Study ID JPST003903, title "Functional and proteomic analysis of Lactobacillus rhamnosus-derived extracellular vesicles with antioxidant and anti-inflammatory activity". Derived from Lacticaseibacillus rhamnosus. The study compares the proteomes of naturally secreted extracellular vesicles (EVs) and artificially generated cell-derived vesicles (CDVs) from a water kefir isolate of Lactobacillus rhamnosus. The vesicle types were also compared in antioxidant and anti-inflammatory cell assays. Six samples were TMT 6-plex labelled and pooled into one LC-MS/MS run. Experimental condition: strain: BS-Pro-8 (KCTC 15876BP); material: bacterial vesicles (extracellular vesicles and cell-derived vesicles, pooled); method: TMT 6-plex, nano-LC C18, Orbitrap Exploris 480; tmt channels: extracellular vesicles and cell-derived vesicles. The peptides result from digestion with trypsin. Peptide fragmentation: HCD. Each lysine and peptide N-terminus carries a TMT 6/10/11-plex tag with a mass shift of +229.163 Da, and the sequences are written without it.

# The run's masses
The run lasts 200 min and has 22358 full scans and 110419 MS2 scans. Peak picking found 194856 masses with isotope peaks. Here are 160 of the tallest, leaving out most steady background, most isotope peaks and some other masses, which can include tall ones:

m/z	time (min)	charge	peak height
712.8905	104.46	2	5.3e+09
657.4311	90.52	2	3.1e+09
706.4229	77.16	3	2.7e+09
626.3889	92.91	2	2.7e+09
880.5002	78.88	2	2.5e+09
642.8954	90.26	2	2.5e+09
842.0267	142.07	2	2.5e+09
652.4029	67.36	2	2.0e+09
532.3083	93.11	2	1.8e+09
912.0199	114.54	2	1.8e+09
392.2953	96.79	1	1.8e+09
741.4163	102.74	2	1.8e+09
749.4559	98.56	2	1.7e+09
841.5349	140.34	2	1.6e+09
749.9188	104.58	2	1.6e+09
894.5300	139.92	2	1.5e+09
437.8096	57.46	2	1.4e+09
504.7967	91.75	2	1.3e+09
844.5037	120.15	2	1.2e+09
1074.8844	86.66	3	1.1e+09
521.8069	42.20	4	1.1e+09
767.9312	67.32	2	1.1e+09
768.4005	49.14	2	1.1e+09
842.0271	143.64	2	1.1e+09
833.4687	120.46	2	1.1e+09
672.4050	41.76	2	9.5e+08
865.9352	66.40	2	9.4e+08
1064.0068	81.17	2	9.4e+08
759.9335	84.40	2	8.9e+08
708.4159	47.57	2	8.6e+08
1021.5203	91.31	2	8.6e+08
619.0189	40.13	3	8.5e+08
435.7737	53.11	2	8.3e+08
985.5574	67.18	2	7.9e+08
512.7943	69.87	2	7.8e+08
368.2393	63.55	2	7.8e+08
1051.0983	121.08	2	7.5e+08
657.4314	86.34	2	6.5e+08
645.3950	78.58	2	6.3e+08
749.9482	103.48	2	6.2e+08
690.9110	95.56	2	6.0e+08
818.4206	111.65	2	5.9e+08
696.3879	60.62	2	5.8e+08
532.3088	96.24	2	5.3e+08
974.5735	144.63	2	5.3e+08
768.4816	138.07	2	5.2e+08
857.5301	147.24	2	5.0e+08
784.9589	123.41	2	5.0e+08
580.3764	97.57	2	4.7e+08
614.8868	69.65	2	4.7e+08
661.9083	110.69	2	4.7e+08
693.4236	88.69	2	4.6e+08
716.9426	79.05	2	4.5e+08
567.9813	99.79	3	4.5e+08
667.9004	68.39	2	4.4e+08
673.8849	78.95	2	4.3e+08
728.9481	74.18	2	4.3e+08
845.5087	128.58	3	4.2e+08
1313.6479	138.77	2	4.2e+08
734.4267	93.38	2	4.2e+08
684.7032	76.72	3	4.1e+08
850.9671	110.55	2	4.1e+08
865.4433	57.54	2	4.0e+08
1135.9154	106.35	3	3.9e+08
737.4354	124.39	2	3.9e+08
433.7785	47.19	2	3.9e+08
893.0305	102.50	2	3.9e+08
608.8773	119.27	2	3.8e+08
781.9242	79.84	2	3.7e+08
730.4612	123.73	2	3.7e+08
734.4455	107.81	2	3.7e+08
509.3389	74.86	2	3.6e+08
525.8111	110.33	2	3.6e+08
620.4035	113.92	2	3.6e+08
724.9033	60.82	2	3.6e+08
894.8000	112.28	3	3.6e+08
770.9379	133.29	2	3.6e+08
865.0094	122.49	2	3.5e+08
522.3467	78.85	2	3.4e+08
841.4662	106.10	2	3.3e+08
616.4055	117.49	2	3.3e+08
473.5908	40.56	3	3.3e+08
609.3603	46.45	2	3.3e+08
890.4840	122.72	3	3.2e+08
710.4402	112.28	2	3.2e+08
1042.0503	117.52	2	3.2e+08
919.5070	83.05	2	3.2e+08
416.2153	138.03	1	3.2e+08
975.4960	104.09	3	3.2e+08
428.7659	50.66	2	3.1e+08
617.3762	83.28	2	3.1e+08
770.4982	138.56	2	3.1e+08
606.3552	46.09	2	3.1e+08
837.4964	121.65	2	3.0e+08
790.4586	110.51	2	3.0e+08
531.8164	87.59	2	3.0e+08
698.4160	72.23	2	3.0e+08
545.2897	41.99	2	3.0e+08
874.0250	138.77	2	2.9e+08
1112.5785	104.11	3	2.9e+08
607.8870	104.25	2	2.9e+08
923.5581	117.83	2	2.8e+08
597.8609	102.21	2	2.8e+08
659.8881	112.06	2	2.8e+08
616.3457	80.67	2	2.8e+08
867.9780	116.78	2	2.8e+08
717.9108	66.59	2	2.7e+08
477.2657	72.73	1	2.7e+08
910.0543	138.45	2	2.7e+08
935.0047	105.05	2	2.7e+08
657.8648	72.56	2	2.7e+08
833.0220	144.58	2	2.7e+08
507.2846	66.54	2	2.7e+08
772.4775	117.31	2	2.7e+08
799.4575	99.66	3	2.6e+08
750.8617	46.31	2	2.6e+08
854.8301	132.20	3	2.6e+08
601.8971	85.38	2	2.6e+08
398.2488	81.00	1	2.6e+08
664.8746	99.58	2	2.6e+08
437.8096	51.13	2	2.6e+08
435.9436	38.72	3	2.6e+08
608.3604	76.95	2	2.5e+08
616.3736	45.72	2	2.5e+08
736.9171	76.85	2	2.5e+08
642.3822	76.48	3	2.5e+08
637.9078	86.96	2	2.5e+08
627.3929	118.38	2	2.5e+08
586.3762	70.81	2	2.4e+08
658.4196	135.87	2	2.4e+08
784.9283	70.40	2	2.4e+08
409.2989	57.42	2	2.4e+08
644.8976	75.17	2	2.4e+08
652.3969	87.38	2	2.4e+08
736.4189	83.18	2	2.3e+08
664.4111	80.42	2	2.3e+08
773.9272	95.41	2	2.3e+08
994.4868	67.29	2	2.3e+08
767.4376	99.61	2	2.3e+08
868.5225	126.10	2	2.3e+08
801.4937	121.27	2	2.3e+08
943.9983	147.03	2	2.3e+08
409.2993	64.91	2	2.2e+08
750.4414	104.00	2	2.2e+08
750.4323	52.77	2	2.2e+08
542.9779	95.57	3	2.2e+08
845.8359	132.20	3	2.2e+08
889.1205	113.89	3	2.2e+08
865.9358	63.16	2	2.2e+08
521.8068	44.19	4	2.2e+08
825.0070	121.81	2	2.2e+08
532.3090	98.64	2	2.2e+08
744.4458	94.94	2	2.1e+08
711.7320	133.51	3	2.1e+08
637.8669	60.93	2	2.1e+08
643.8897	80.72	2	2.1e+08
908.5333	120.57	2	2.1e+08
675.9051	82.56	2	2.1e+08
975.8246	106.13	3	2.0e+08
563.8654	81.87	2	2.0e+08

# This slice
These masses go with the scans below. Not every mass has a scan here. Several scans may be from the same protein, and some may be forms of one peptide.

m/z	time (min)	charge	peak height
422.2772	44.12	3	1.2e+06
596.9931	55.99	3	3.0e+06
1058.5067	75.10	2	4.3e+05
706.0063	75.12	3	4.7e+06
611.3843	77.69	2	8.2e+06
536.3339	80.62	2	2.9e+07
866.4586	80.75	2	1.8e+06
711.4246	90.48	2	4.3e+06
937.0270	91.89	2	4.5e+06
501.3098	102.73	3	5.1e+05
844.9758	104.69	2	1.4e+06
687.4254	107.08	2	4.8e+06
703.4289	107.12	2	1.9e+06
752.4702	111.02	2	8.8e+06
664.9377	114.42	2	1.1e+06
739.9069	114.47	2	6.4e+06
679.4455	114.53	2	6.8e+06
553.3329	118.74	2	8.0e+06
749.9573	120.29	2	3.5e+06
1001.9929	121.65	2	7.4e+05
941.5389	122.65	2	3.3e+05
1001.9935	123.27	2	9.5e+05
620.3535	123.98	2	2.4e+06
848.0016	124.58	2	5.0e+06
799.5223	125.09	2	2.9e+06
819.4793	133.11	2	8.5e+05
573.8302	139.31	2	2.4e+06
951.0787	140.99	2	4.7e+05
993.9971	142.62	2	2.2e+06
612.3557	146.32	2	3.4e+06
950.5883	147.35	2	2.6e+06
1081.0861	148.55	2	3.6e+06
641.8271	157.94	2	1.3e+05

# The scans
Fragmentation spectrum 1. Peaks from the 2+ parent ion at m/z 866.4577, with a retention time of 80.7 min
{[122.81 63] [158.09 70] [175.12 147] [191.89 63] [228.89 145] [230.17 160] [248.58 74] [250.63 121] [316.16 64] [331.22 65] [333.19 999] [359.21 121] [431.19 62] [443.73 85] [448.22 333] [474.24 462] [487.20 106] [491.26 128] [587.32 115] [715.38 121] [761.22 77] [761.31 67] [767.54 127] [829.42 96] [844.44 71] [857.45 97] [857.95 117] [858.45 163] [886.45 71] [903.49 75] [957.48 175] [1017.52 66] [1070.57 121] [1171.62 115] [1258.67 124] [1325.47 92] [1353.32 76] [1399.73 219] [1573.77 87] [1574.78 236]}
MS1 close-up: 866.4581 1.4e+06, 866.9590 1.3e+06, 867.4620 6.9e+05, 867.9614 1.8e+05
Leading candidate: EDIQNGAITIN[Deamidated]GTR
Reliability: 99%
Protein: Tyrosine--tRNA ligase (tyrS, A0AAP8J0Z0)
Peak assignments: 333.19 is y3, 474.24 is b2, 448.22 is y4, 1399.73 is b11, 957.48 is b7, 858.45 is a6, 230.17 is tag ion, 175.12 is y1, 1258.67 is y12, 715.38 is b4, 359.21 is b1, 1070.57 is b8, 857.95 is p-NH3²⁺, 1171.62 is b9, 587.32 is b3, 857.45 is p-H2O²⁺, 829.42 is b5, 903.49 is y9, 886.45 is b6, 158.09 is y1-NH3, 1017.52 is y10, 331.22 is a1, 316.16 is y3-NH3, 431.19 is y4-NH3

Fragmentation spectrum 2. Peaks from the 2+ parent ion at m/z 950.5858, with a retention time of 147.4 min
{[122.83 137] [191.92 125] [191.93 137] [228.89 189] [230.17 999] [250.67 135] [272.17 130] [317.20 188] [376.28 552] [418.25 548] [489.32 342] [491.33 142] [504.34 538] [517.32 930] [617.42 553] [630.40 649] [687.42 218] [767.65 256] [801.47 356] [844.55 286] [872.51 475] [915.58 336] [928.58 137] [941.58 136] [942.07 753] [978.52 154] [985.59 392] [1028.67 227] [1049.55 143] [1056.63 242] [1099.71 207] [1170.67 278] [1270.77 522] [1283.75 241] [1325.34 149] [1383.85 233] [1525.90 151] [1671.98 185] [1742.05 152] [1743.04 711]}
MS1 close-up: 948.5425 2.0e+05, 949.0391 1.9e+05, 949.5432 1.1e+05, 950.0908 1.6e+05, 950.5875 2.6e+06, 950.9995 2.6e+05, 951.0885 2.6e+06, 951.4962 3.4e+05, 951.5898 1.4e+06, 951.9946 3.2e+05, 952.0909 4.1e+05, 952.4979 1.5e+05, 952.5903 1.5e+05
Leading candidate: STVIGNALANILQK
Reliability: 99%
Protein: Arginine--tRNA ligase (argS, A0AB74IDT8)
Peak assignments: 230.17 is tag ion, 517.32 is b3, 942.07 is p-NH3²⁺, 630.40 is b4, 617.42 is y3, 376.28 is y1, 418.25 is b2, 504.34 is y2, 1270.77 is y10, 872.51 is b7, 985.59 is b8, 801.47 is b6, 489.32 is a3, 915.58 is y6, 844.55 is y5, 1170.67 is b10, 1056.63 is b9, 1283.75 is b11, 1383.85 is y11, 1028.67 is y7, 687.42 is b5, 1099.71 is y8, 317.20 is b1, 941.58 is p-H2O²⁺

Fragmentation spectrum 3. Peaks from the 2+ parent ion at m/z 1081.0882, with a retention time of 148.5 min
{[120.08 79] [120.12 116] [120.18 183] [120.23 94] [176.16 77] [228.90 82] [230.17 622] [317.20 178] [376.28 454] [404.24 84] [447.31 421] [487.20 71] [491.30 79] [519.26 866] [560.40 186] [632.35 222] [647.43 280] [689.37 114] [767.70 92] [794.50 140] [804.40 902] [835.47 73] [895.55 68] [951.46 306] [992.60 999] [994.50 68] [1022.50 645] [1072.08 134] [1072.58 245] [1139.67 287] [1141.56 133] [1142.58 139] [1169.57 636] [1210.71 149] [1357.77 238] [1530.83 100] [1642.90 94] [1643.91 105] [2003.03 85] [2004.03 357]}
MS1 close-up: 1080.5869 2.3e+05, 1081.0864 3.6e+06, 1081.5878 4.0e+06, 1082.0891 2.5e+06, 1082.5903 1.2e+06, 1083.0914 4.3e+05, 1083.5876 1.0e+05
Leading candidate: SSDLGDFAFPTFSLAK
Reliability: 99%
Protein: Arginine--tRNA ligase (argS, A0AB74IDT8)
Peak assignments: 992.60 is y7, 804.40 is b6, 519.26 is b3, 1022.50 is b8, 1169.57 is b9, 230.17 is tag ion, 376.28 is y1, 447.31 is y2, 951.46 is b7, 1139.67 is y8, 647.43 is y4, 1072.58 is p-H2O²⁺ 13C, 1357.77 is y10, 632.35 is b4, 560.40 is y3, 317.20 is b1, 1210.71 is y9, 794.50 is y5, 1072.08 is p-H2O²⁺, 689.37 is b5, 1643.91 is y13 13C, 1642.90 is y13, 404.24 is b2, 120.08 is imm F, 895.55 is y6, 994.50 is a8

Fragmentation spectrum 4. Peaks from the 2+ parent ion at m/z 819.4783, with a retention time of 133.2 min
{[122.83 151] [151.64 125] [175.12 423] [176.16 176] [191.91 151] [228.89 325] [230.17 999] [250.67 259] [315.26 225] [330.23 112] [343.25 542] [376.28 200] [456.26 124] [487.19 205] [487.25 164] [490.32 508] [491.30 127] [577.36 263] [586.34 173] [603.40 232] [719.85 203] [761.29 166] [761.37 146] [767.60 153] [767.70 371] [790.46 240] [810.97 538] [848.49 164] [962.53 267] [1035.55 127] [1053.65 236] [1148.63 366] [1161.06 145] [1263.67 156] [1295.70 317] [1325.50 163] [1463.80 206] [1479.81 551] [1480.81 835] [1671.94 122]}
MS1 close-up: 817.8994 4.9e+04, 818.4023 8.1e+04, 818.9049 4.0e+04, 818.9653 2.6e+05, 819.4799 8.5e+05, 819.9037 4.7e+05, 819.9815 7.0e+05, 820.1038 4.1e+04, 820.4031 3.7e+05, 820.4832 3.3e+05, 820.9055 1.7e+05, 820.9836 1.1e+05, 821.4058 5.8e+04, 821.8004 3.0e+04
Leading candidate: LFSVNNMLNK
Reliability: 99%
Protein: a variant or close relative of Tyrosine--tRNA ligase (tyrS, A0AAP8J0Z0)
Peak assignments: 230.17 is tag ion, 343.25 is b1, 810.97 is p-NH3²⁺, 490.32 is b2, 1148.63 is b8, 1295.70 is y9, 962.53 is y6, 577.36 is b3, 790.46 is b5, 603.40 is y3, 315.26 is a1, 376.28 is y1, 848.49 is y5, 1035.55 is b7

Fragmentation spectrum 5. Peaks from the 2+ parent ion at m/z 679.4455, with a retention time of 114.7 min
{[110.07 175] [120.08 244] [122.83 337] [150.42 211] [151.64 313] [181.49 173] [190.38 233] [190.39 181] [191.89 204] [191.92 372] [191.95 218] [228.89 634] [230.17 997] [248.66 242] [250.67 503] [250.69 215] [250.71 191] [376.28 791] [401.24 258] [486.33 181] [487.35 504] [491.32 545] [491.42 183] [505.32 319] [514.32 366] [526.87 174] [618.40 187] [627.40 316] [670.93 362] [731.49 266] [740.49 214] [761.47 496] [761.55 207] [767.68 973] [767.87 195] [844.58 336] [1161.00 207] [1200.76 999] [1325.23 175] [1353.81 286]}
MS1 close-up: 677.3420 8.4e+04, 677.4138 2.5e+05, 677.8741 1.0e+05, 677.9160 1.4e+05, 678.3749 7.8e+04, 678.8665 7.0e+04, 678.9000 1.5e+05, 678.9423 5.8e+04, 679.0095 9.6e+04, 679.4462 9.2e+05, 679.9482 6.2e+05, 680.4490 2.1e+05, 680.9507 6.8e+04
Leading candidate: GNIILLEK
Reliability: 99%
Protein: Arginine--tRNA ligase (argS, A0AB74IDT8)
Peak assignments: 230.17 is tag ion, 376.28 is y1, 514.32 is b3, 670.93 is p-NH3²⁺, 844.58 is y5, 505.32 is y2, 627.40 is b4, 731.49 is y4, 401.24 is b2, 740.49 is b5, 618.40 is y3

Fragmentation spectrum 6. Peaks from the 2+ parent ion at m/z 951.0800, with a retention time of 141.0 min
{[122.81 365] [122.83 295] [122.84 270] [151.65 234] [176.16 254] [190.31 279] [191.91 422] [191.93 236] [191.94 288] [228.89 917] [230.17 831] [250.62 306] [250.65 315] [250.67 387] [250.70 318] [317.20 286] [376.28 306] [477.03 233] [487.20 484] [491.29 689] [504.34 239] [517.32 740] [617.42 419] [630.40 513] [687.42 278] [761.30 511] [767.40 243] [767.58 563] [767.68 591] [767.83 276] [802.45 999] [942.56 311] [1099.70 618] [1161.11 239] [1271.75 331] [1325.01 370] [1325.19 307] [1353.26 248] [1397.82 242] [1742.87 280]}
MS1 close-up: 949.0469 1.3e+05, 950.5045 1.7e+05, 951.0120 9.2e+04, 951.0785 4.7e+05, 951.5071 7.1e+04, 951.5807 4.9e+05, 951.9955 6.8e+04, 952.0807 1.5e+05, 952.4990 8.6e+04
Against scan 2, the neutral mass is about 0.99 Da heavier. Shared peaks include scan 2's b1, b3, b4, b5, y1, y2, y3 and y8. Moved by the same mass: that scan's b6 to 802.45, y10 to 1271.75.
Leading candidate: STVIGN[Deamidated]ALANILQK
Reliability: 99%
Protein: Arginine--tRNA ligase (argS, A0AB74IDT8)
Peak assignments: 802.45 is b6, 230.17 is tag ion, 517.32 is b3, 1099.70 is y8, 630.40 is b4, 617.42 is y3, 1271.75 is y10, 942.56 is p-NH3²⁺, 376.28 is y1, 317.20 is b1, 687.42 is b5, 1397.82 is b12, 504.34 is y2

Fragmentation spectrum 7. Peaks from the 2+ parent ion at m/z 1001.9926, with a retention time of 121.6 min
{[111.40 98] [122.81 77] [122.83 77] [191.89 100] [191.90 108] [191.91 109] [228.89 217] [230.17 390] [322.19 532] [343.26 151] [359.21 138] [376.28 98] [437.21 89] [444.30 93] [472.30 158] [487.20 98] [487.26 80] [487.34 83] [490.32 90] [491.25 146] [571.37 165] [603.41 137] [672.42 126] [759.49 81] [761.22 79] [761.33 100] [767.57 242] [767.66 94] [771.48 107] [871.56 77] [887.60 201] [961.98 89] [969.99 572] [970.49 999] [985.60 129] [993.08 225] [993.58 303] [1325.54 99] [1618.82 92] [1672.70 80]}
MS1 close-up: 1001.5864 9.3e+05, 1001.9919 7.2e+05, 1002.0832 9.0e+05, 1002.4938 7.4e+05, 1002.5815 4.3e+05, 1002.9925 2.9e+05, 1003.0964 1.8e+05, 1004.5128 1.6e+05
Leading candidate: LTAQM[Oxidation]ENLFGTDDFR
Reliability: 90%
Protein: Tyrosine--tRNA ligase (tyrS, A0AAP8J0Z0)
Peak assignments: 970.49 is p-CH4SO²⁺ 13C, 969.99 is p-CH4SO²⁺, 322.19 is y2, 230.17 is tag ion, 343.26 is b1, 444.30 is b2, 437.21 is y3, 487.34 is a3

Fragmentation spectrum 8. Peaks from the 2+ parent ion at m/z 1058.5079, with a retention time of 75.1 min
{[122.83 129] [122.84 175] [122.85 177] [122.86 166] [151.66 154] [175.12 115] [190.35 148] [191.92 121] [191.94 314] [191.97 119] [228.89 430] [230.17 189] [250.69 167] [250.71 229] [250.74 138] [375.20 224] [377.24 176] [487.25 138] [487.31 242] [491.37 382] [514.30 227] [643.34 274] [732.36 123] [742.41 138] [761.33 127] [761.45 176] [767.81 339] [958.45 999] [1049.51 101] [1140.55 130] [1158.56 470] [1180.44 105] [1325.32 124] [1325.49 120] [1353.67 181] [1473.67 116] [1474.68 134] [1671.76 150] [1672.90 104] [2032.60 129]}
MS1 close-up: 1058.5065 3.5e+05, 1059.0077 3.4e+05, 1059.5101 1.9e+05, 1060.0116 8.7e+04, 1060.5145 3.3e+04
Leading candidate: FHEVAETDPELEDEAR
Reliability: 99%
Protein: Arginine--tRNA ligase (argS, A0AB74IDT8)
Peak assignments: 958.45 is y8, 1158.56 is b8, 643.34 is b3, 514.30 is b2, 375.20 is y3, 230.17 is tag ion, 377.24 is b1, 742.41 is b4, 1474.68 is y13 13C, 1140.55 is b8-H2O, 732.36 is y6, 1473.67 is y13, 175.12 is y1

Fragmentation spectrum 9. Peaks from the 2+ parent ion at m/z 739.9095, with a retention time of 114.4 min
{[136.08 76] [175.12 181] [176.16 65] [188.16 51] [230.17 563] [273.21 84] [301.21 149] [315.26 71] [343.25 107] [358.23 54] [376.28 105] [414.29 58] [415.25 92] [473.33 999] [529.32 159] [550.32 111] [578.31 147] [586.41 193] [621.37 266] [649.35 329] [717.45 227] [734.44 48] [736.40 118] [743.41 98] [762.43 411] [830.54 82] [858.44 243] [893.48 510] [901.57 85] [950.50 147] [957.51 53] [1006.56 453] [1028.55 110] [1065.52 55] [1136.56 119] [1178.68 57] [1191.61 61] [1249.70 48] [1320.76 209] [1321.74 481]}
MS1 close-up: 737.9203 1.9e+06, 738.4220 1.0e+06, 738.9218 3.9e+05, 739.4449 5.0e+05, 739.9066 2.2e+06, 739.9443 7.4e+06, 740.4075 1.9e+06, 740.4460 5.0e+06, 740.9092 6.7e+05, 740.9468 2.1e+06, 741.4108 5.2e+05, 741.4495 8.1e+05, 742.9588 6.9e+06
Leading candidate: LADVDDVAYIR
Reliability: 99%
Protein: Transcriptional repressor NrdR (nrdR, A0A0D6UCV4)
Peak assignments: 230.17 is tag ion, 621.37 is y5, 858.44 is b6, 175.12 is y1, 529.32 is b3, 950.50 is y8, 1136.56 is y10, 736.40 is y6, 1028.55 is b8, 343.25 is b1, 743.41 is b5, 136.08 is imm Y, 315.26 is a1, 1191.61 is b9, 414.29 is b2, 1065.52 is y9, 957.51 is b7

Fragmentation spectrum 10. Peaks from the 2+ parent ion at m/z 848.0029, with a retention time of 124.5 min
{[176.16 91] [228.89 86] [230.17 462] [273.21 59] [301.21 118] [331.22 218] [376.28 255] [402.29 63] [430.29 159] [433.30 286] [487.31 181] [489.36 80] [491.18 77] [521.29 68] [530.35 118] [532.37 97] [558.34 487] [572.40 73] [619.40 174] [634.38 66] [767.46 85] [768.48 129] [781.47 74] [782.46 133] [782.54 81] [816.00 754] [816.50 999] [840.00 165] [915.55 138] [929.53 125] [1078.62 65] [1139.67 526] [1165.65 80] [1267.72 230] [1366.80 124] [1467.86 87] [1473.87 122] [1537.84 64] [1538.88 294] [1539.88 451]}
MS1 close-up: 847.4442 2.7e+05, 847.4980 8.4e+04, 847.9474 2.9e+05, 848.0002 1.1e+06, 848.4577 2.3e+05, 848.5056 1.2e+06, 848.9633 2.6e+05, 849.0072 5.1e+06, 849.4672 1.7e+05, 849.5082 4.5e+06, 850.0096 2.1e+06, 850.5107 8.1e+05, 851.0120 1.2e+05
Leading candidate: AYGLTNPLM[Oxidation]LK
Reliability: 90%
Protein: Tyrosine--tRNA ligase (tyrS, A0AAP8J0Z0)
Peak assignments: 816.50 is p-CH4SO²⁺ 13C, 816.00 is p-CH4SO²⁺, 230.17 is tag ion, 376.28 is y1, 301.21 is b1, 489.36 is y2, 572.40 is y3-CH4SO, 521.29 is b3, 634.38 is b4, 273.21 is a1

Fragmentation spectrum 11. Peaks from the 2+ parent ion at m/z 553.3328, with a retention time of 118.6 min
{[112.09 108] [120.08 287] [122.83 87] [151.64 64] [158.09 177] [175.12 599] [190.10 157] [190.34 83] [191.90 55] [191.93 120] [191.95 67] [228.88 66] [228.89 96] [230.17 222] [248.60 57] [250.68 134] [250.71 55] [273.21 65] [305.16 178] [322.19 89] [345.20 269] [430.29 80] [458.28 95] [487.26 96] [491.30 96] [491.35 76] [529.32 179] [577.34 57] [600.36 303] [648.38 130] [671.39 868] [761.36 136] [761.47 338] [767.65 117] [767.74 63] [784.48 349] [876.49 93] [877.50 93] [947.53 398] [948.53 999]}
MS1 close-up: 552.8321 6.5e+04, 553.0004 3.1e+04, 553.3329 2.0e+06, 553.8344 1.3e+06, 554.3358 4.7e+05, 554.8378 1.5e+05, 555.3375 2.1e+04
Leading candidate: DLAAAIFR
Reliability: 99%
Protein: Arginine--tRNA ligase (argS, A0AB74IDT8)
Peak assignments: 671.39 is b5, 175.12 is y1, 784.48 is b6, 761.47 is y7, 600.36 is b4, 120.08 is imm F, 345.20 is b1, 230.17 is tag ion, 529.32 is b3, 305.16 is y2-NH3, 158.09 is y1-NH3, 648.38 is y6, 112.09 is imm R-NH3, 458.28 is b2, 322.19 is y2, 430.29 is a2, 577.34 is y5

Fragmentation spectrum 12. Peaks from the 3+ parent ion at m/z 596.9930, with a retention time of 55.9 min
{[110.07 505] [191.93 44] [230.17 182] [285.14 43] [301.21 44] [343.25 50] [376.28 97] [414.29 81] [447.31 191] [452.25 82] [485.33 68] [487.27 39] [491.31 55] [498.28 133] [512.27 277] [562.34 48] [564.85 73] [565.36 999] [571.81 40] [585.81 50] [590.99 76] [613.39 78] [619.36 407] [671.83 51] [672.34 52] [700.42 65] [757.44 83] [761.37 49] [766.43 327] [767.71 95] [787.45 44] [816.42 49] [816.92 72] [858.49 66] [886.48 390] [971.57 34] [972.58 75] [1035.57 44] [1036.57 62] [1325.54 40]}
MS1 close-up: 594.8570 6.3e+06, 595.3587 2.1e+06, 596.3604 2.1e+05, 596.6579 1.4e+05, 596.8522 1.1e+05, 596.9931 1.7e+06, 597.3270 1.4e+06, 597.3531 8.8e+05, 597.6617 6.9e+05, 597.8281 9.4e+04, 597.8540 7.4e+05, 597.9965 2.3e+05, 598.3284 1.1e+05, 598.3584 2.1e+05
Leading candidate: AIAQSGEHFGDAK
Reliability: 99%
Protein: Arginine--tRNA ligase (argS, A0AB74IDT8)
Peak assignments: 110.07 is imm H, 619.36 is y4, 886.48 is b7, 766.43 is y5, 512.27 is b8²⁺, 447.31 is y2, 230.17 is tag ion, 376.28 is y1, 757.44 is b6, 452.25 is y6²⁺, 414.29 is b2, 613.39 is b4, 590.99 is p-H2O³⁺, 485.33 is b3, 858.49 is a7, 700.42 is b5, 672.34 is b11²⁺ 13C, 671.83 is b11²⁺, 585.81 is b9²⁺, 562.34 is y3, 301.21 is b1, 285.14 is internal-HF

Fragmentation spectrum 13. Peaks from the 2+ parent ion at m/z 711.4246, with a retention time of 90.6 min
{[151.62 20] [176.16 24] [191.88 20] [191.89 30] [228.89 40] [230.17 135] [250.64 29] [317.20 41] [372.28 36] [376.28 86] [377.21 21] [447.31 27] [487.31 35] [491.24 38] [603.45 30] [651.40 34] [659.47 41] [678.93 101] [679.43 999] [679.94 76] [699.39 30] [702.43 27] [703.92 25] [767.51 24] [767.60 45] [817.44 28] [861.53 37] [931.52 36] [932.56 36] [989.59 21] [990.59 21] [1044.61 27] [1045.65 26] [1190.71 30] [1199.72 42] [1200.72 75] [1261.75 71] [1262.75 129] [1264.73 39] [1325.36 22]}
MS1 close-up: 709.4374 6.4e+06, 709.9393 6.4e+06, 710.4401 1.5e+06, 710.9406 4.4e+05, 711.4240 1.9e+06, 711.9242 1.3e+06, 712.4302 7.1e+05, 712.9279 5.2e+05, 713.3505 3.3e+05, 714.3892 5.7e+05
Leading candidate: M[Oxidation]IASDLVAK
Reliability: 90%
Protein: Arginine--tRNA ligase (argS, A0AB74IDT8)
Peak assignments: 679.43 is p-CH4SO²⁺, 230.17 is tag ion, 376.28 is y1, 659.47 is y4, 861.53 is y6, 932.56 is y7, 699.39 is b5-CH4SO, 447.31 is y2, 702.43 is p-H2O²⁺, 1045.65 is y8, 377.21 is b1

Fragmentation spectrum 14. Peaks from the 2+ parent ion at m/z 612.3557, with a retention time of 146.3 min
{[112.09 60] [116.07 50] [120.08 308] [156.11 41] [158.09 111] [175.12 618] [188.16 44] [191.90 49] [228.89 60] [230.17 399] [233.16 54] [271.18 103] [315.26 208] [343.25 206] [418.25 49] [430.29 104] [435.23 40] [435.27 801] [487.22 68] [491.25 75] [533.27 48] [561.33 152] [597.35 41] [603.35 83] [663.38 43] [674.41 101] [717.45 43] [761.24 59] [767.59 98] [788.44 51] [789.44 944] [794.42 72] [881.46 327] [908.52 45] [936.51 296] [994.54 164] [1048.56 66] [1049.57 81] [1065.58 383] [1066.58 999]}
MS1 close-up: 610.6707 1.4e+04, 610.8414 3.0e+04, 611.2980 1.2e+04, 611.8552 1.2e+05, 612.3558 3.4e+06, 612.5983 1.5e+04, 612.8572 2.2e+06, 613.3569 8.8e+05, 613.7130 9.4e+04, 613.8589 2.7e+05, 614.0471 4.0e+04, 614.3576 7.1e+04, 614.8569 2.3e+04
Leading candidate: ISMLDFLR
Reliability: 99%
Protein: Tyrosine--tRNA ligase (tyrS, A0AAP8J0Z0)
Peak assignments: 789.44 is b5, 435.27 is y3, 175.12 is y1, 230.17 is tag ion, 881.46 is y7, 120.08 is imm F, 936.51 is b6, 315.26 is a1, 343.25 is b1, 561.33 is b3, 158.09 is y1-NH3, 430.29 is b2, 271.18 is y2-NH3, 674.41 is b4, 603.35 is p-H2O²⁺, 794.42 is y6, 112.09 is imm R-NH3, 418.25 is y3-NH3, 533.27 is y4-NH3, 908.52 is a6, 663.38 is y5

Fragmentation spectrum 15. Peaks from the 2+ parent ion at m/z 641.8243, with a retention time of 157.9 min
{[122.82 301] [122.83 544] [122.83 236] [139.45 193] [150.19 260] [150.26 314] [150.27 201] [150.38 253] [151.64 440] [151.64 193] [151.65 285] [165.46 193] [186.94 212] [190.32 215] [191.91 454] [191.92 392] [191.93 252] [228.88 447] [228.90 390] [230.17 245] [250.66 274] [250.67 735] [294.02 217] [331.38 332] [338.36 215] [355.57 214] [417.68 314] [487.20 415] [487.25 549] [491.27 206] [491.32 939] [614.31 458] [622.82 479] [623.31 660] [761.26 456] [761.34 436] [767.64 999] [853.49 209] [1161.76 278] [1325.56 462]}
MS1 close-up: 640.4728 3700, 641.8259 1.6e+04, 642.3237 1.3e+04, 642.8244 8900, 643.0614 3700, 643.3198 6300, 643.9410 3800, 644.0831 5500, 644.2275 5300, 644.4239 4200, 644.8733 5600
Leading candidate: unknown

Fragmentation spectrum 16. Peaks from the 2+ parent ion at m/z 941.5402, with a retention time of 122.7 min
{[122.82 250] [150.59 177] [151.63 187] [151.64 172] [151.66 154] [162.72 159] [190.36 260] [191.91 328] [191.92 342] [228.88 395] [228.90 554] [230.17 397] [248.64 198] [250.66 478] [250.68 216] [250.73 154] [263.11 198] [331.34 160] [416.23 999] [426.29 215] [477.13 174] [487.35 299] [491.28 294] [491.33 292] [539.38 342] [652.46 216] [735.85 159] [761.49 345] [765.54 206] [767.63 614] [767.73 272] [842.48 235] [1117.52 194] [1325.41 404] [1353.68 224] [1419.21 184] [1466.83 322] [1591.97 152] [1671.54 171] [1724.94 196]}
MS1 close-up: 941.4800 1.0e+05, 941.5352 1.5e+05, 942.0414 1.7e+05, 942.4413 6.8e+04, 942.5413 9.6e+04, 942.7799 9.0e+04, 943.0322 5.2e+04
Leading candidate: PVILIGGGTGSIGDPSGR
Reliability: 75%
Could also be: other (confidence 25%)
Protein: Tyrosine--tRNA ligase (tyrS, A0AAP8J0Z0), if the peptide is right
Peak assignments: 416.23 is y4, 230.17 is tag ion, 539.38 is b3, 1466.83 is b14, 652.46 is b4, 426.29 is b2, 765.54 is b5, 1117.52 is y13

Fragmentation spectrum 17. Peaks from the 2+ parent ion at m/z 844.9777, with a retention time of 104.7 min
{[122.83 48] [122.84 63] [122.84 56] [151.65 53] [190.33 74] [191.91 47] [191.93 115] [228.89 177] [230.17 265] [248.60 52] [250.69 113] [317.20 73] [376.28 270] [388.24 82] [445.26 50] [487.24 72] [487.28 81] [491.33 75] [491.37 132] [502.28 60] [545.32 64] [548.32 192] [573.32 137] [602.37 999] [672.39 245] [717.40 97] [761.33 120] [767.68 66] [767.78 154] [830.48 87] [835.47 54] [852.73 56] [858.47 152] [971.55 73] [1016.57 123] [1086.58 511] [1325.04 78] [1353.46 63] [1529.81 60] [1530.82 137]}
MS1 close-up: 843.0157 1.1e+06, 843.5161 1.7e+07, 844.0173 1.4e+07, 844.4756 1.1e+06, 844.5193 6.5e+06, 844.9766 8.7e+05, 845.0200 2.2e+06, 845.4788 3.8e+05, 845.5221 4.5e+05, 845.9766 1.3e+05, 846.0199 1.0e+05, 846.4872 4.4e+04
Leading candidate: SAGGAVWLDPEK as its M+1 isotope
Reliability: 99%
Protein: Tyrosine--tRNA ligase (tyrS, A0AAP8J0Z0)
Peak assignments: 602.37 is y3, 1086.58 is b9, 376.28 is y1, 230.17 is tag ion, 672.39 is b6, 858.47 is b7, 573.32 is b5, 1016.57 is y6, 717.40 is y4, 830.48 is a7, 388.24 is b2, 317.20 is b1, 971.55 is b8, 545.32 is a5, 502.28 is b4, 835.47 is p-H2O²⁺, 445.26 is b3

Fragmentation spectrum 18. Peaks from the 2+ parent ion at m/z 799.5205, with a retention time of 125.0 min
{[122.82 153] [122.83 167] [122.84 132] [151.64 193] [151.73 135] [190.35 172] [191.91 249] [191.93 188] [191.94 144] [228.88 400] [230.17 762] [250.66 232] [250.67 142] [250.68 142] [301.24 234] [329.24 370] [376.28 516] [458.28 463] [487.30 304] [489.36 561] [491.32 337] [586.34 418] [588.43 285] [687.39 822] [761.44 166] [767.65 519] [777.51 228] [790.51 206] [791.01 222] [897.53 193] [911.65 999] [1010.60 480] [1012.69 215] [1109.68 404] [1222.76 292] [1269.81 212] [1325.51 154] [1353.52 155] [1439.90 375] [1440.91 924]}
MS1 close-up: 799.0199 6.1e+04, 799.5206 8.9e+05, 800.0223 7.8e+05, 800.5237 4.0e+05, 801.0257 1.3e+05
Leading candidate: VEQTPLLVIK
Reliability: 99%
Protein: Transcriptional repressor NrdR (nrdR, A0A0D6UCV4)
Peak assignments: 911.65 is y6, 687.39 is b4, 230.17 is tag ion, 489.36 is y2, 376.28 is y1, 1010.60 is b7, 458.28 is b2, 586.34 is b3, 1109.68 is b8, 329.24 is b1, 1222.76 is b9, 588.43 is y3, 301.24 is a1, 791.01 is p-NH3²⁺, 1012.69 is y7, 1269.81 is y9, 790.51 is p-H2O²⁺, 897.53 is b6

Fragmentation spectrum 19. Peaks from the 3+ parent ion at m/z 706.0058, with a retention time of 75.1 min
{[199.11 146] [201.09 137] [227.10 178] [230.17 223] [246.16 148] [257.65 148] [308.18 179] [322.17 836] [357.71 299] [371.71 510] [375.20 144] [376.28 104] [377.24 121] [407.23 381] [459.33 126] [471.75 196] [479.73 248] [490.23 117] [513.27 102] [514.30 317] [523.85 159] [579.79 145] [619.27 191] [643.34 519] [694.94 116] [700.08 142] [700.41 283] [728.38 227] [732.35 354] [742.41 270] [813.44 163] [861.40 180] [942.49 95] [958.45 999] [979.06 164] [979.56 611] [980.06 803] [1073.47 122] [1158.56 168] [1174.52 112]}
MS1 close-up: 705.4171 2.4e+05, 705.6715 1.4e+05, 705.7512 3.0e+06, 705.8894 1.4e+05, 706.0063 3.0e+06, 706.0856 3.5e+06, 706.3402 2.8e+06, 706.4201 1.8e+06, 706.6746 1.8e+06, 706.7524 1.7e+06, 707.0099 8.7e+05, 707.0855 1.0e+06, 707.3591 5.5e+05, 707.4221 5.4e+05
The same neutral mass as scan 8, in a different charge state and at about the same time. Recurring here: that scan's b1, b2, b3, b4, b8, y3, y6 and y8.
Leading candidate: FHEVAETDPELEDEAR
Reliability: 99%
Protein: Arginine--tRNA ligase (argS, A0AB74IDT8)
Peak assignments: 958.45 is y8, 322.17 is b3²⁺, 643.34 is b3, 371.71 is b4²⁺, 407.23 is b5²⁺, 732.35 is y6, 514.30 is b2, 742.41 is b4, 479.73 is y8²⁺, 230.17 is tag ion, 471.75 is b6²⁺, 619.27 is y5, 861.40 is y7, 227.10 is internal-PE, 1158.56 is b8, 813.44 is b5, 257.65 is b2²⁺, 246.16 is y2, 199.11 is internal-PE-CO, 579.79 is b8²⁺, 375.20 is y3, 201.09 is internal-AE, 1073.47 is y9, 377.24 is b1, 490.23 is y4, 1174.52 is y10, 513.27 is b7-H2O²⁺, 942.49 is b6

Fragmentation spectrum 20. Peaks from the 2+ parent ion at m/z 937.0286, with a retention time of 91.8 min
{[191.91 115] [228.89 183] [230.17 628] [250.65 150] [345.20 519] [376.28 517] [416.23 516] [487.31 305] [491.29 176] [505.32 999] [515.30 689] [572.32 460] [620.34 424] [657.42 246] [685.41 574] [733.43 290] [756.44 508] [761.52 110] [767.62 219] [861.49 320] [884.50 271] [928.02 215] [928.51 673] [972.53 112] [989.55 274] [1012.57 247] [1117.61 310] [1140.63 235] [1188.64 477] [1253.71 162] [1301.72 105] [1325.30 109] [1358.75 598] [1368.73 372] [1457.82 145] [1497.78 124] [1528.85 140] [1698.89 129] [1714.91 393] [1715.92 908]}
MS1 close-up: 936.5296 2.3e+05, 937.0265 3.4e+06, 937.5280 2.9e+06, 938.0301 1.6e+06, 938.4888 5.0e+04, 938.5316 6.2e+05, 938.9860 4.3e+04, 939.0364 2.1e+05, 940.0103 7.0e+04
Leading candidate: DAVGLAQQQIDEK
Reliability: 99%
Protein: Arginine--tRNA ligase (argS, A0AB74IDT8)
Peak assignments: 505.32 is y2, 515.30 is b3, 928.51 is p-NH3²⁺, 230.17 is tag ion, 1358.75 is y10, 685.41 is b5, 345.20 is b1, 376.28 is y1, 416.23 is b2, 756.44 is b6, 1188.64 is y8, 572.32 is b4, 620.34 is y3, 1368.73 is b11, 861.49 is y5, 1117.61 is y7, 487.31 is a3, 733.43 is y4, 989.55 is y6, 884.50 is b7, 1012.57 is b8, 657.42 is a5, 1140.63 is b9, 928.02 is p-H2O²⁺, 1253.71 is b10, 1457.82 is y11, 1528.85 is y12, 1497.78 is b12, 972.53 is y6-NH3, 1301.72 is y9

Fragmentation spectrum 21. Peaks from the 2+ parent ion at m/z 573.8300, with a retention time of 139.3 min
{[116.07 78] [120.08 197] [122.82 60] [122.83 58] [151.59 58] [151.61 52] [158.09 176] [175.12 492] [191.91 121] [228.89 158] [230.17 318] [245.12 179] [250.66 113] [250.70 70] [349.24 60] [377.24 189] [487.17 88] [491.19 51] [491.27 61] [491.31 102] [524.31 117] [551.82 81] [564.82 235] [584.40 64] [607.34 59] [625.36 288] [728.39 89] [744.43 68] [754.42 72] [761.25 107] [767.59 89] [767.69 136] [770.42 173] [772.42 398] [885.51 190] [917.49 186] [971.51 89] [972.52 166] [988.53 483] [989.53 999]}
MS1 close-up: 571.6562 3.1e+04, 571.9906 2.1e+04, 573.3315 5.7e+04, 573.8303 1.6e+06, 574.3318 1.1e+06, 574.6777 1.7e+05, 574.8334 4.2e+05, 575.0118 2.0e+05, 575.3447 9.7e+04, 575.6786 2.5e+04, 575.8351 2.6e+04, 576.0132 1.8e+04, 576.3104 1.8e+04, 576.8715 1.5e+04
Leading candidate: FFTFLSR
Reliability: 99%
Protein: Tyrosine--tRNA ligase (tyrS, A0AAP8J0Z0)
Peak assignments: 175.12 is y1, 772.42 is b4, 230.17 is tag ion, 625.36 is b3, 564.82 is p-H2O²⁺, 120.08 is imm F, 885.51 is b5, 377.24 is b1, 245.12 is y2-NH3, 158.09 is y1-NH3, 770.42 is y6, 524.31 is b2, 754.42 is b4-H2O, 744.43 is a4, 349.24 is a1, 607.34 is b3-H2O

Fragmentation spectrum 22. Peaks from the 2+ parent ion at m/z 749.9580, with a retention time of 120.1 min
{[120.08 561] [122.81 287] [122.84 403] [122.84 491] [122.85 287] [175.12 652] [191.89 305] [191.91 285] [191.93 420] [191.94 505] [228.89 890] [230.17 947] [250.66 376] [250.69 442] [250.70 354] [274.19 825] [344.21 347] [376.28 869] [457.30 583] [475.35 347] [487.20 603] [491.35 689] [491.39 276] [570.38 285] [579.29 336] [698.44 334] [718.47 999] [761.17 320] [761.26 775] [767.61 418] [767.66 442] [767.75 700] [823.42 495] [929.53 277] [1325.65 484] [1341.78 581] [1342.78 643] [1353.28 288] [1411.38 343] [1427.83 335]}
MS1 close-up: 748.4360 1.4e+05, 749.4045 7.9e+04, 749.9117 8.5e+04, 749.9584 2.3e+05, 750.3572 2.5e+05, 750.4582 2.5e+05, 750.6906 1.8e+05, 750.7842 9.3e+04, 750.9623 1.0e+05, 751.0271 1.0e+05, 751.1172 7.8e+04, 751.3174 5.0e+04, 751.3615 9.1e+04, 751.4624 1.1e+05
Leading candidate: NLLQYYVK
Reliability: 99%
Protein: Arginine--tRNA ligase (argS, A0AB74IDT8)
Peak assignments: 230.17 is tag ion, 376.28 is y1, 457.30 is b2, 344.21 is b1, 475.35 is y2, 698.44 is b4, 570.38 is b3, 929.53 is y5

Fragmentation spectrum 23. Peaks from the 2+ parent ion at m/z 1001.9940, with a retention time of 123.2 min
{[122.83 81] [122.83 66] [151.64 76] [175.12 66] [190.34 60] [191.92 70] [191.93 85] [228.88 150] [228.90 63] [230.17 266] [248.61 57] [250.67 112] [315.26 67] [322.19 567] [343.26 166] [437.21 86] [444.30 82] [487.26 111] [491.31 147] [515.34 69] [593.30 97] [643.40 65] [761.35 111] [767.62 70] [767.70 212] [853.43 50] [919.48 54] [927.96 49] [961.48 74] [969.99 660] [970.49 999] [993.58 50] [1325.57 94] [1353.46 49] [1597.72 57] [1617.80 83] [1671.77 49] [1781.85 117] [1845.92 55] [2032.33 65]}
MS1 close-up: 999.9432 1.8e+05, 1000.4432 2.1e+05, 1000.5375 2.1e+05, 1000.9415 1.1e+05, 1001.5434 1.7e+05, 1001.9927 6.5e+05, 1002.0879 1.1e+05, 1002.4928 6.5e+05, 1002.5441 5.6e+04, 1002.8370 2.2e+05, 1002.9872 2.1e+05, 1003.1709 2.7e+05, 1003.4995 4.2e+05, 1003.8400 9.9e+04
Same precursor as scan 7, but 2 min later. Shared peaks include that scan's b1, b2, y2 and y3.
Leading candidate: LTAQM[Oxidation]ENLFGTDDFR
Reliability: 99%
Protein: Tyrosine--tRNA ligase (tyrS, A0AAP8J0Z0)
Peak assignments: 970.49 is p-CH4SO²⁺ 13C, 969.99 is p-CH4SO²⁺, 322.19 is y2, 230.17 is tag ion, 343.26 is b1, 437.21 is y3, 1617.80 is b13-CH4SO, 444.30 is b2, 515.34 is b3, 315.26 is a1, 175.12 is y1, 643.40 is b4, 919.48 is b6

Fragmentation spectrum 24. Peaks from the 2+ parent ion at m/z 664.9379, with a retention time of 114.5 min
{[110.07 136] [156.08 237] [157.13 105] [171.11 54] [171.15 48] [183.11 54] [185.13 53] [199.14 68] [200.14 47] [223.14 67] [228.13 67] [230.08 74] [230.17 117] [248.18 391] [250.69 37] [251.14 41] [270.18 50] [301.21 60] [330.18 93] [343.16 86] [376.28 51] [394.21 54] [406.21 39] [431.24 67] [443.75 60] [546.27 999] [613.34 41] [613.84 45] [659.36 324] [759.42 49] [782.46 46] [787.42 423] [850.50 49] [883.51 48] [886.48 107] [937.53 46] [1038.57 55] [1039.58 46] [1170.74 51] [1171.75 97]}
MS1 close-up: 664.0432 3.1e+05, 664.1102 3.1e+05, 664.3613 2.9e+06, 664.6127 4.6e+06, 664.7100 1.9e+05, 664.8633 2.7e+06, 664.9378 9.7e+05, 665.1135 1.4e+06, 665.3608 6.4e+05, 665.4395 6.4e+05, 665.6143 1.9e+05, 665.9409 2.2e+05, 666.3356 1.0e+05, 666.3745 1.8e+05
Leading candidate: unidentified

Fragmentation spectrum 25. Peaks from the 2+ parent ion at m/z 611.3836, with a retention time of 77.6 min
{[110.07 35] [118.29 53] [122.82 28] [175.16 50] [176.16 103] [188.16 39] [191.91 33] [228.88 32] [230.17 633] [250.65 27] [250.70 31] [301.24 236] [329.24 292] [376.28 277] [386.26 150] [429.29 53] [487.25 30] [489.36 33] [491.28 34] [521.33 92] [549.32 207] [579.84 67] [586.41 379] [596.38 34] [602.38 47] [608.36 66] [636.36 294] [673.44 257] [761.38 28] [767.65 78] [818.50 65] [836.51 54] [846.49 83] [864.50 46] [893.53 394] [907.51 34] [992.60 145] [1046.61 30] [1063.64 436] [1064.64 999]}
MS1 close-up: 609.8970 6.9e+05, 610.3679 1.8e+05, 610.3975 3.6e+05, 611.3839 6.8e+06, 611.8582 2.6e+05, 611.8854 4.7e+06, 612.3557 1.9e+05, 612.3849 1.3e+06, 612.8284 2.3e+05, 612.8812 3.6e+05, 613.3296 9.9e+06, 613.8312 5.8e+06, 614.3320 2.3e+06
Leading candidate: VGYSPIK
Reliability: 99%
Protein: Arginine--tRNA ligase (argS, A0AB74IDT8)
Peak assignments: 230.17 is tag ion, 893.53 is y6, 586.41 is y3, 636.36 is b4, 329.24 is b1, 376.28 is y1, 673.44 is y4, 301.24 is a1, 549.32 is b3, 386.26 is b2, 521.33 is a3, 846.49 is b6, 608.36 is a4, 818.50 is y5-H2O, 836.51 is y5, 602.38 is p-H2O²⁺, 489.36 is y2

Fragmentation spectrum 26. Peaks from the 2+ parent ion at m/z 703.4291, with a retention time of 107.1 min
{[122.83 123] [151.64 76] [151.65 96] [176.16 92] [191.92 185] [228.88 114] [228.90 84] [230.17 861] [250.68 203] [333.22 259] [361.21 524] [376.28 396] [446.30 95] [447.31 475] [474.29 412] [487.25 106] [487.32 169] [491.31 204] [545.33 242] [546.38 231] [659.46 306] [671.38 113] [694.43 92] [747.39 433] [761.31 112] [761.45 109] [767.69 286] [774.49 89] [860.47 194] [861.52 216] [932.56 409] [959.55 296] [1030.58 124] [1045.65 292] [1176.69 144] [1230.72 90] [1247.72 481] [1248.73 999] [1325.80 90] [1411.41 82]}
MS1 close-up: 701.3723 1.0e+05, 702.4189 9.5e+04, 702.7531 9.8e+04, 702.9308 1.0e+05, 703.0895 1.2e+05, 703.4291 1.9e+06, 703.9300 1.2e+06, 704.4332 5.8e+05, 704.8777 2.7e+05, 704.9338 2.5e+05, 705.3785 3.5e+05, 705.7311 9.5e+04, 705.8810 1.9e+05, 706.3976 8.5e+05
Against scan 13, the neutral mass is about 15.99 Da lighter. Shared peaks include scan 13's y1, y2, y4, y6, y7 and y8. Moved by the same mass: scan 13's b1 to 361.21.
Leading candidate: MIASDLVAK
Reliability: 99%
Protein: Arginine--tRNA ligase (argS, A0AB74IDT8)
Peak assignments: 230.17 is tag ion, 361.21 is b1, 447.31 is y2, 747.39 is b5, 474.29 is b2, 932.56 is y7, 376.28 is y1, 659.46 is y4, 959.55 is b7, 1045.65 is y8, 333.22 is a1, 545.33 is b3, 546.38 is y3, 861.52 is y6, 860.47 is b6, 1030.58 is b8, 446.30 is a2, 694.43 is p-H2O²⁺, 774.49 is y5

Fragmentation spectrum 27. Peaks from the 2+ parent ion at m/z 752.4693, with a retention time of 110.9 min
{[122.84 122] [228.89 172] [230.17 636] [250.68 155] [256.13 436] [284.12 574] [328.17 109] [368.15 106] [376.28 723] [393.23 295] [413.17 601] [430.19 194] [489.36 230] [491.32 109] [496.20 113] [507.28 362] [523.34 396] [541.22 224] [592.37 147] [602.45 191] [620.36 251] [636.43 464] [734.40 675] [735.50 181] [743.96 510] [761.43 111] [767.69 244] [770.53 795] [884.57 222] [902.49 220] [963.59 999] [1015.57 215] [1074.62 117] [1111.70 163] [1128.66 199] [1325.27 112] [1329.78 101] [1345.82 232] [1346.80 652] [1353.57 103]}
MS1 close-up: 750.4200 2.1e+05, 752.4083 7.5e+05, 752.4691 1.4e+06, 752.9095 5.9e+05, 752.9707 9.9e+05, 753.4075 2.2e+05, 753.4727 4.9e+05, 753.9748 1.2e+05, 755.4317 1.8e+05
Leading candidate: YNLNPALIK
Reliability: 99%
Protein: Arginine--tRNA ligase (argS, A0AB74IDT8)
Peak assignments: 770.53 is y5, 376.28 is y1, 734.40 is b4, 230.17 is tag ion, 743.96 is p-NH3²⁺, 507.28 is b2, 393.23 is b1, 620.36 is b3, 489.36 is y2, 884.57 is y6, 902.49 is b6, 1015.57 is b7, 1128.66 is b8, 602.45 is y3, 1111.70 is y8, 592.37 is a3

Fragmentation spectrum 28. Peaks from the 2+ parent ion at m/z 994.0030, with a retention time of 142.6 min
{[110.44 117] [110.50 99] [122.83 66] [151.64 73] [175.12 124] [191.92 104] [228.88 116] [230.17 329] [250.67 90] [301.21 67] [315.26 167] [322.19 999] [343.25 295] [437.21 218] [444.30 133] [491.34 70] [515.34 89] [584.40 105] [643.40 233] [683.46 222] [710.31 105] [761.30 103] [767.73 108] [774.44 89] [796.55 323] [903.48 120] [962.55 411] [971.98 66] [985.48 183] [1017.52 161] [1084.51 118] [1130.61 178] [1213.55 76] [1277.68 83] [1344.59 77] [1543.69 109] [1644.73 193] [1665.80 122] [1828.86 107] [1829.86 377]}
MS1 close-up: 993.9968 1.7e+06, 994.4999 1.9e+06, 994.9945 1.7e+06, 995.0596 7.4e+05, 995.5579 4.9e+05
Relative to scan 7, this peptide measures about 15.98 Da lighter. Recurring here: that scan's b1, b2, y2 and y3.
Leading candidate: LTAQMENLFGTDDFR
Reliability: 90%
Protein: Tyrosine--tRNA ligase (tyrS, A0AAP8J0Z0)
Peak assignments: 322.19 is y2, 230.17 is tag ion, 343.25 is b1, 643.40 is b4, 437.21 is y3, 1644.73 is y14, 985.48 is p-NH3²⁺, 1130.61 is b8, 315.26 is a1, 1017.52 is b7, 444.30 is b2, 175.12 is y1, 1665.80 is b13, 903.48 is b6, 1084.51 is y9, 1543.69 is y13, 710.31 is y6, 515.34 is b3, 774.44 is b5, 1277.68 is b9, 1344.59 is y11, 1213.55 is y10

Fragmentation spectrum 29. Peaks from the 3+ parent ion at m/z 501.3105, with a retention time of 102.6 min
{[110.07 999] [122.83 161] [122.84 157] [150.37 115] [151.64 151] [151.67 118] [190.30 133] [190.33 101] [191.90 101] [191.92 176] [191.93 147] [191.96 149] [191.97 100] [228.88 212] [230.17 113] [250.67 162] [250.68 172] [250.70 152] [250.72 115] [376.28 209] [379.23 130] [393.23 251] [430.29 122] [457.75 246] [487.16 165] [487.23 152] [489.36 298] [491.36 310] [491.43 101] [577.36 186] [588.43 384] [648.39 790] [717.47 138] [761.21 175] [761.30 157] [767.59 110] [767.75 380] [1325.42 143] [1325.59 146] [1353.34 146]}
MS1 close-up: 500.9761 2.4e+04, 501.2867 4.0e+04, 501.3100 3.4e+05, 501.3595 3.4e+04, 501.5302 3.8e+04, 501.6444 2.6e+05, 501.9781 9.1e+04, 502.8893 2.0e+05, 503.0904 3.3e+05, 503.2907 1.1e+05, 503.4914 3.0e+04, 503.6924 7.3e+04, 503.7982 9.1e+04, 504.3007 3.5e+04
Leading candidate: ISFAHEVLK
Reliability: 99%
Protein: Arginine--tRNA ligase (argS, A0AB74IDT8)
Peak assignments: 110.07 is imm H, 648.39 is b4, 588.43 is y3, 489.36 is y2, 393.23 is b5²⁺, 457.75 is b6²⁺, 376.28 is y1, 577.36 is b3, 717.47 is y4, 430.29 is b2, 230.17 is tag ion

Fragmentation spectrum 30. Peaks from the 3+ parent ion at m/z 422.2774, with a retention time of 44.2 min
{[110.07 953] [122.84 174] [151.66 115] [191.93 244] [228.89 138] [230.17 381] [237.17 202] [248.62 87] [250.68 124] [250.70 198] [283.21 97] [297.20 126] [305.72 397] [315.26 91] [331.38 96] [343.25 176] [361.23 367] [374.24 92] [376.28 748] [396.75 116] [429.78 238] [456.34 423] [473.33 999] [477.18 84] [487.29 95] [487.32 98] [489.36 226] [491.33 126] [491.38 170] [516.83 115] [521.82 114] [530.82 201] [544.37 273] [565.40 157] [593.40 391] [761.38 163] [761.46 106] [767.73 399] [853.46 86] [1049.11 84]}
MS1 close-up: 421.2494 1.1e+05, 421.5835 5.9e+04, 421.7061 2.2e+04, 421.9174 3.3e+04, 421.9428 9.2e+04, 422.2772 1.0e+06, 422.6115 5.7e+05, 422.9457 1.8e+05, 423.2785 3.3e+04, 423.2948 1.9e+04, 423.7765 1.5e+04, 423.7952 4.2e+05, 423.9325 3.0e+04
Leading candidate: ILHQAPK
Reliability: 99%
Protein: Arginine--tRNA ligase (argS, A0AB74IDT8)
Peak assignments: 473.33 is y2, 110.07 is imm H, 376.28 is y1, 456.34 is b2, 593.40 is b3, 230.17 is tag ion, 361.23 is b4²⁺, 544.37 is y3, 237.17 is y2²⁺, 343.25 is b1, 565.40 is a3, 297.20 is b3²⁺, 396.75 is b5²⁺, 315.26 is a1

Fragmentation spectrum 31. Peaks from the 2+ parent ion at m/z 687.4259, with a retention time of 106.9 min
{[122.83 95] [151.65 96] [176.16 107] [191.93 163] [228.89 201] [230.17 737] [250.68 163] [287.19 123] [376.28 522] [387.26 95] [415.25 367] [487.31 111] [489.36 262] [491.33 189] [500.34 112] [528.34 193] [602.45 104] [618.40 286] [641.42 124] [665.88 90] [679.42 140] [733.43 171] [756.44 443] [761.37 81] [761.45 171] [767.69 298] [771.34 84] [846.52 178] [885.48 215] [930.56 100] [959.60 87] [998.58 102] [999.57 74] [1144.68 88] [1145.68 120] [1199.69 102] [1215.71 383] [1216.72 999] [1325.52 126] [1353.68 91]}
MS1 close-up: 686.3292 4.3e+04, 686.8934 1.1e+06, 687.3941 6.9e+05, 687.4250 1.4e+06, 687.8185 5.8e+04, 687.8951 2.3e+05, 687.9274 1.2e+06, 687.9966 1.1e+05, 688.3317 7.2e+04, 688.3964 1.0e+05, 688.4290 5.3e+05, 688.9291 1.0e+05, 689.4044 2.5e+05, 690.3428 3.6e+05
Leading candidate: GQILDELK
Reliability: 99%
Protein: Tyrosine--tRNA ligase (tyrS, A0AAP8J0Z0)
Peak assignments: 230.17 is tag ion, 376.28 is y1, 756.44 is b5, 415.25 is b2, 618.40 is y3, 489.36 is y2, 885.48 is b6, 528.34 is b3, 846.52 is y5, 733.43 is y4, 641.42 is b4, 287.19 is b1, 500.34 is a3, 998.58 is b7, 387.26 is a2, 959.60 is y6

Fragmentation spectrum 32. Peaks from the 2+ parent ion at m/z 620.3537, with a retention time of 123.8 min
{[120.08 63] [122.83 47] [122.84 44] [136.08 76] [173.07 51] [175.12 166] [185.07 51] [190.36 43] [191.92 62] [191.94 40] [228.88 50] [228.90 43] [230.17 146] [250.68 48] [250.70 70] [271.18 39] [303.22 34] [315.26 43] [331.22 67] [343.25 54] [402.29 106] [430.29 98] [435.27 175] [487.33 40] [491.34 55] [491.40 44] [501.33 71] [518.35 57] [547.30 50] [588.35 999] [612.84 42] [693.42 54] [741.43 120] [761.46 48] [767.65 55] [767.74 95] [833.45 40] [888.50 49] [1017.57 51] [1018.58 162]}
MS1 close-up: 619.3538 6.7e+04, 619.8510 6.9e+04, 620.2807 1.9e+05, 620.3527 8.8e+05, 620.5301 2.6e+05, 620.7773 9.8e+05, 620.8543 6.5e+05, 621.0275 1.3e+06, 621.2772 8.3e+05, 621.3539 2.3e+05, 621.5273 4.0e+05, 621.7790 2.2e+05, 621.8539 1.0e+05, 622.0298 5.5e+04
Compared with scan 14, the neutral mass is about 16.00 Da heavier. The peaks in common include that scan's b1, b2, y1 and y3.
Leading candidate: ISM[Oxidation]LDFLR
Reliability: 95%
Protein: Tyrosine--tRNA ligase (tyrS, A0AAP8J0Z0)
Peak assignments: 588.35 is p-CH4SO²⁺, 435.27 is y3, 175.12 is y1, 230.17 is tag ion, 741.43 is b5-CH4SO, 402.29 is a2, 430.29 is b2, 120.08 is imm F, 343.25 is b1, 888.50 is b6-CH4SO, 315.26 is a1, 833.45 is y7-CH4SO, 271.18 is y2-NH3

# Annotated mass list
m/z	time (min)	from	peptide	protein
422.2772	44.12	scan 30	ILHQAPK	argS
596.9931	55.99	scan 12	AIAQSGEHFGDAK	argS
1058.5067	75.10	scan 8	FHEVAETDPELEDEAR	argS
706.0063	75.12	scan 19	FHEVAETDPELEDEAR	argS
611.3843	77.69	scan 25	VGYSPIK	argS
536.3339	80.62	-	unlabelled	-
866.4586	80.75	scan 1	EDIQNGAITIN[Deamidated]GTR	tyrS
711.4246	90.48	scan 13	M[Oxidation]IASDLVAK	argS
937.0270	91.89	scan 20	DAVGLAQQQIDEK	argS
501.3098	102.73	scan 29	ISFAHEVLK	argS
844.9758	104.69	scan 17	SAGGAVWLDPEK as its M+1 isotope	tyrS
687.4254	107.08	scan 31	GQILDELK	tyrS
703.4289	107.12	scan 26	MIASDLVAK	argS
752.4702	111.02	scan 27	YNLNPALIK	argS
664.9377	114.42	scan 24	unlabelled	-
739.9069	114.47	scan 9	LADVDDVAYIR	nrdR
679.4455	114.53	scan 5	GNIILLEK	argS
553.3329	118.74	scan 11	DLAAAIFR	argS
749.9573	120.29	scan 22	NLLQYYVK	argS
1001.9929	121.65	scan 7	LTAQM[Oxidation]ENLFGTDDFR	tyrS
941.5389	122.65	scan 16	PVILIGGGTGSIGDPSGR (uncertain)	tyrS, if the peptide is right
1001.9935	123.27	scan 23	LTAQM[Oxidation]ENLFGTDDFR	tyrS
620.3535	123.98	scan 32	ISM[Oxidation]LDFLR	tyrS
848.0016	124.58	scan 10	AYGLTNPLM[Oxidation]LK	tyrS
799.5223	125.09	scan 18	VEQTPLLVIK	nrdR
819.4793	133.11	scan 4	LFSVNNMLNK	a variant or close relative of tyrS
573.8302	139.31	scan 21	FFTFLSR	tyrS
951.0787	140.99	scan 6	STVIGN[Deamidated]ALANILQK	argS
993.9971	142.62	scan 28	LTAQMENLFGTDDFR	tyrS
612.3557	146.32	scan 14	ISMLDFLR	tyrS
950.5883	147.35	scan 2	STVIGNALANILQK	argS
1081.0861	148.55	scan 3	SSDLGDFAFPTFSLAK	argS
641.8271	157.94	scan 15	unlabelled	-

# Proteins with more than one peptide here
- Scans 1, 4, 7, 10, 14, 17, 21, 23, 28, 31 and 32: 8 peptides of Tyrosine--tRNA ligase (tyrS, A0AAP8J0Z0) or of its close relatives. Scan 16 may belong here too.
- Scans 2, 3, 5, 6, 8, 11, 12, 13, 19, 20, 22, 25, 26, 27, 29 and 30: 13 peptides of Arginine--tRNA ligase (argS, A0AB74IDT8). These scans cover residues 33-64, 87-108, 134-154, 188-211, 290-298, 310-317, 376-383 and 387-399 of its 560 residues.
- Scans 9 and 18: 2 peptides of Transcriptional repressor NrdR (nrdR, A0A0D6UCV4). These scans cover residues 44-53 and 116-126 of its 155 residues.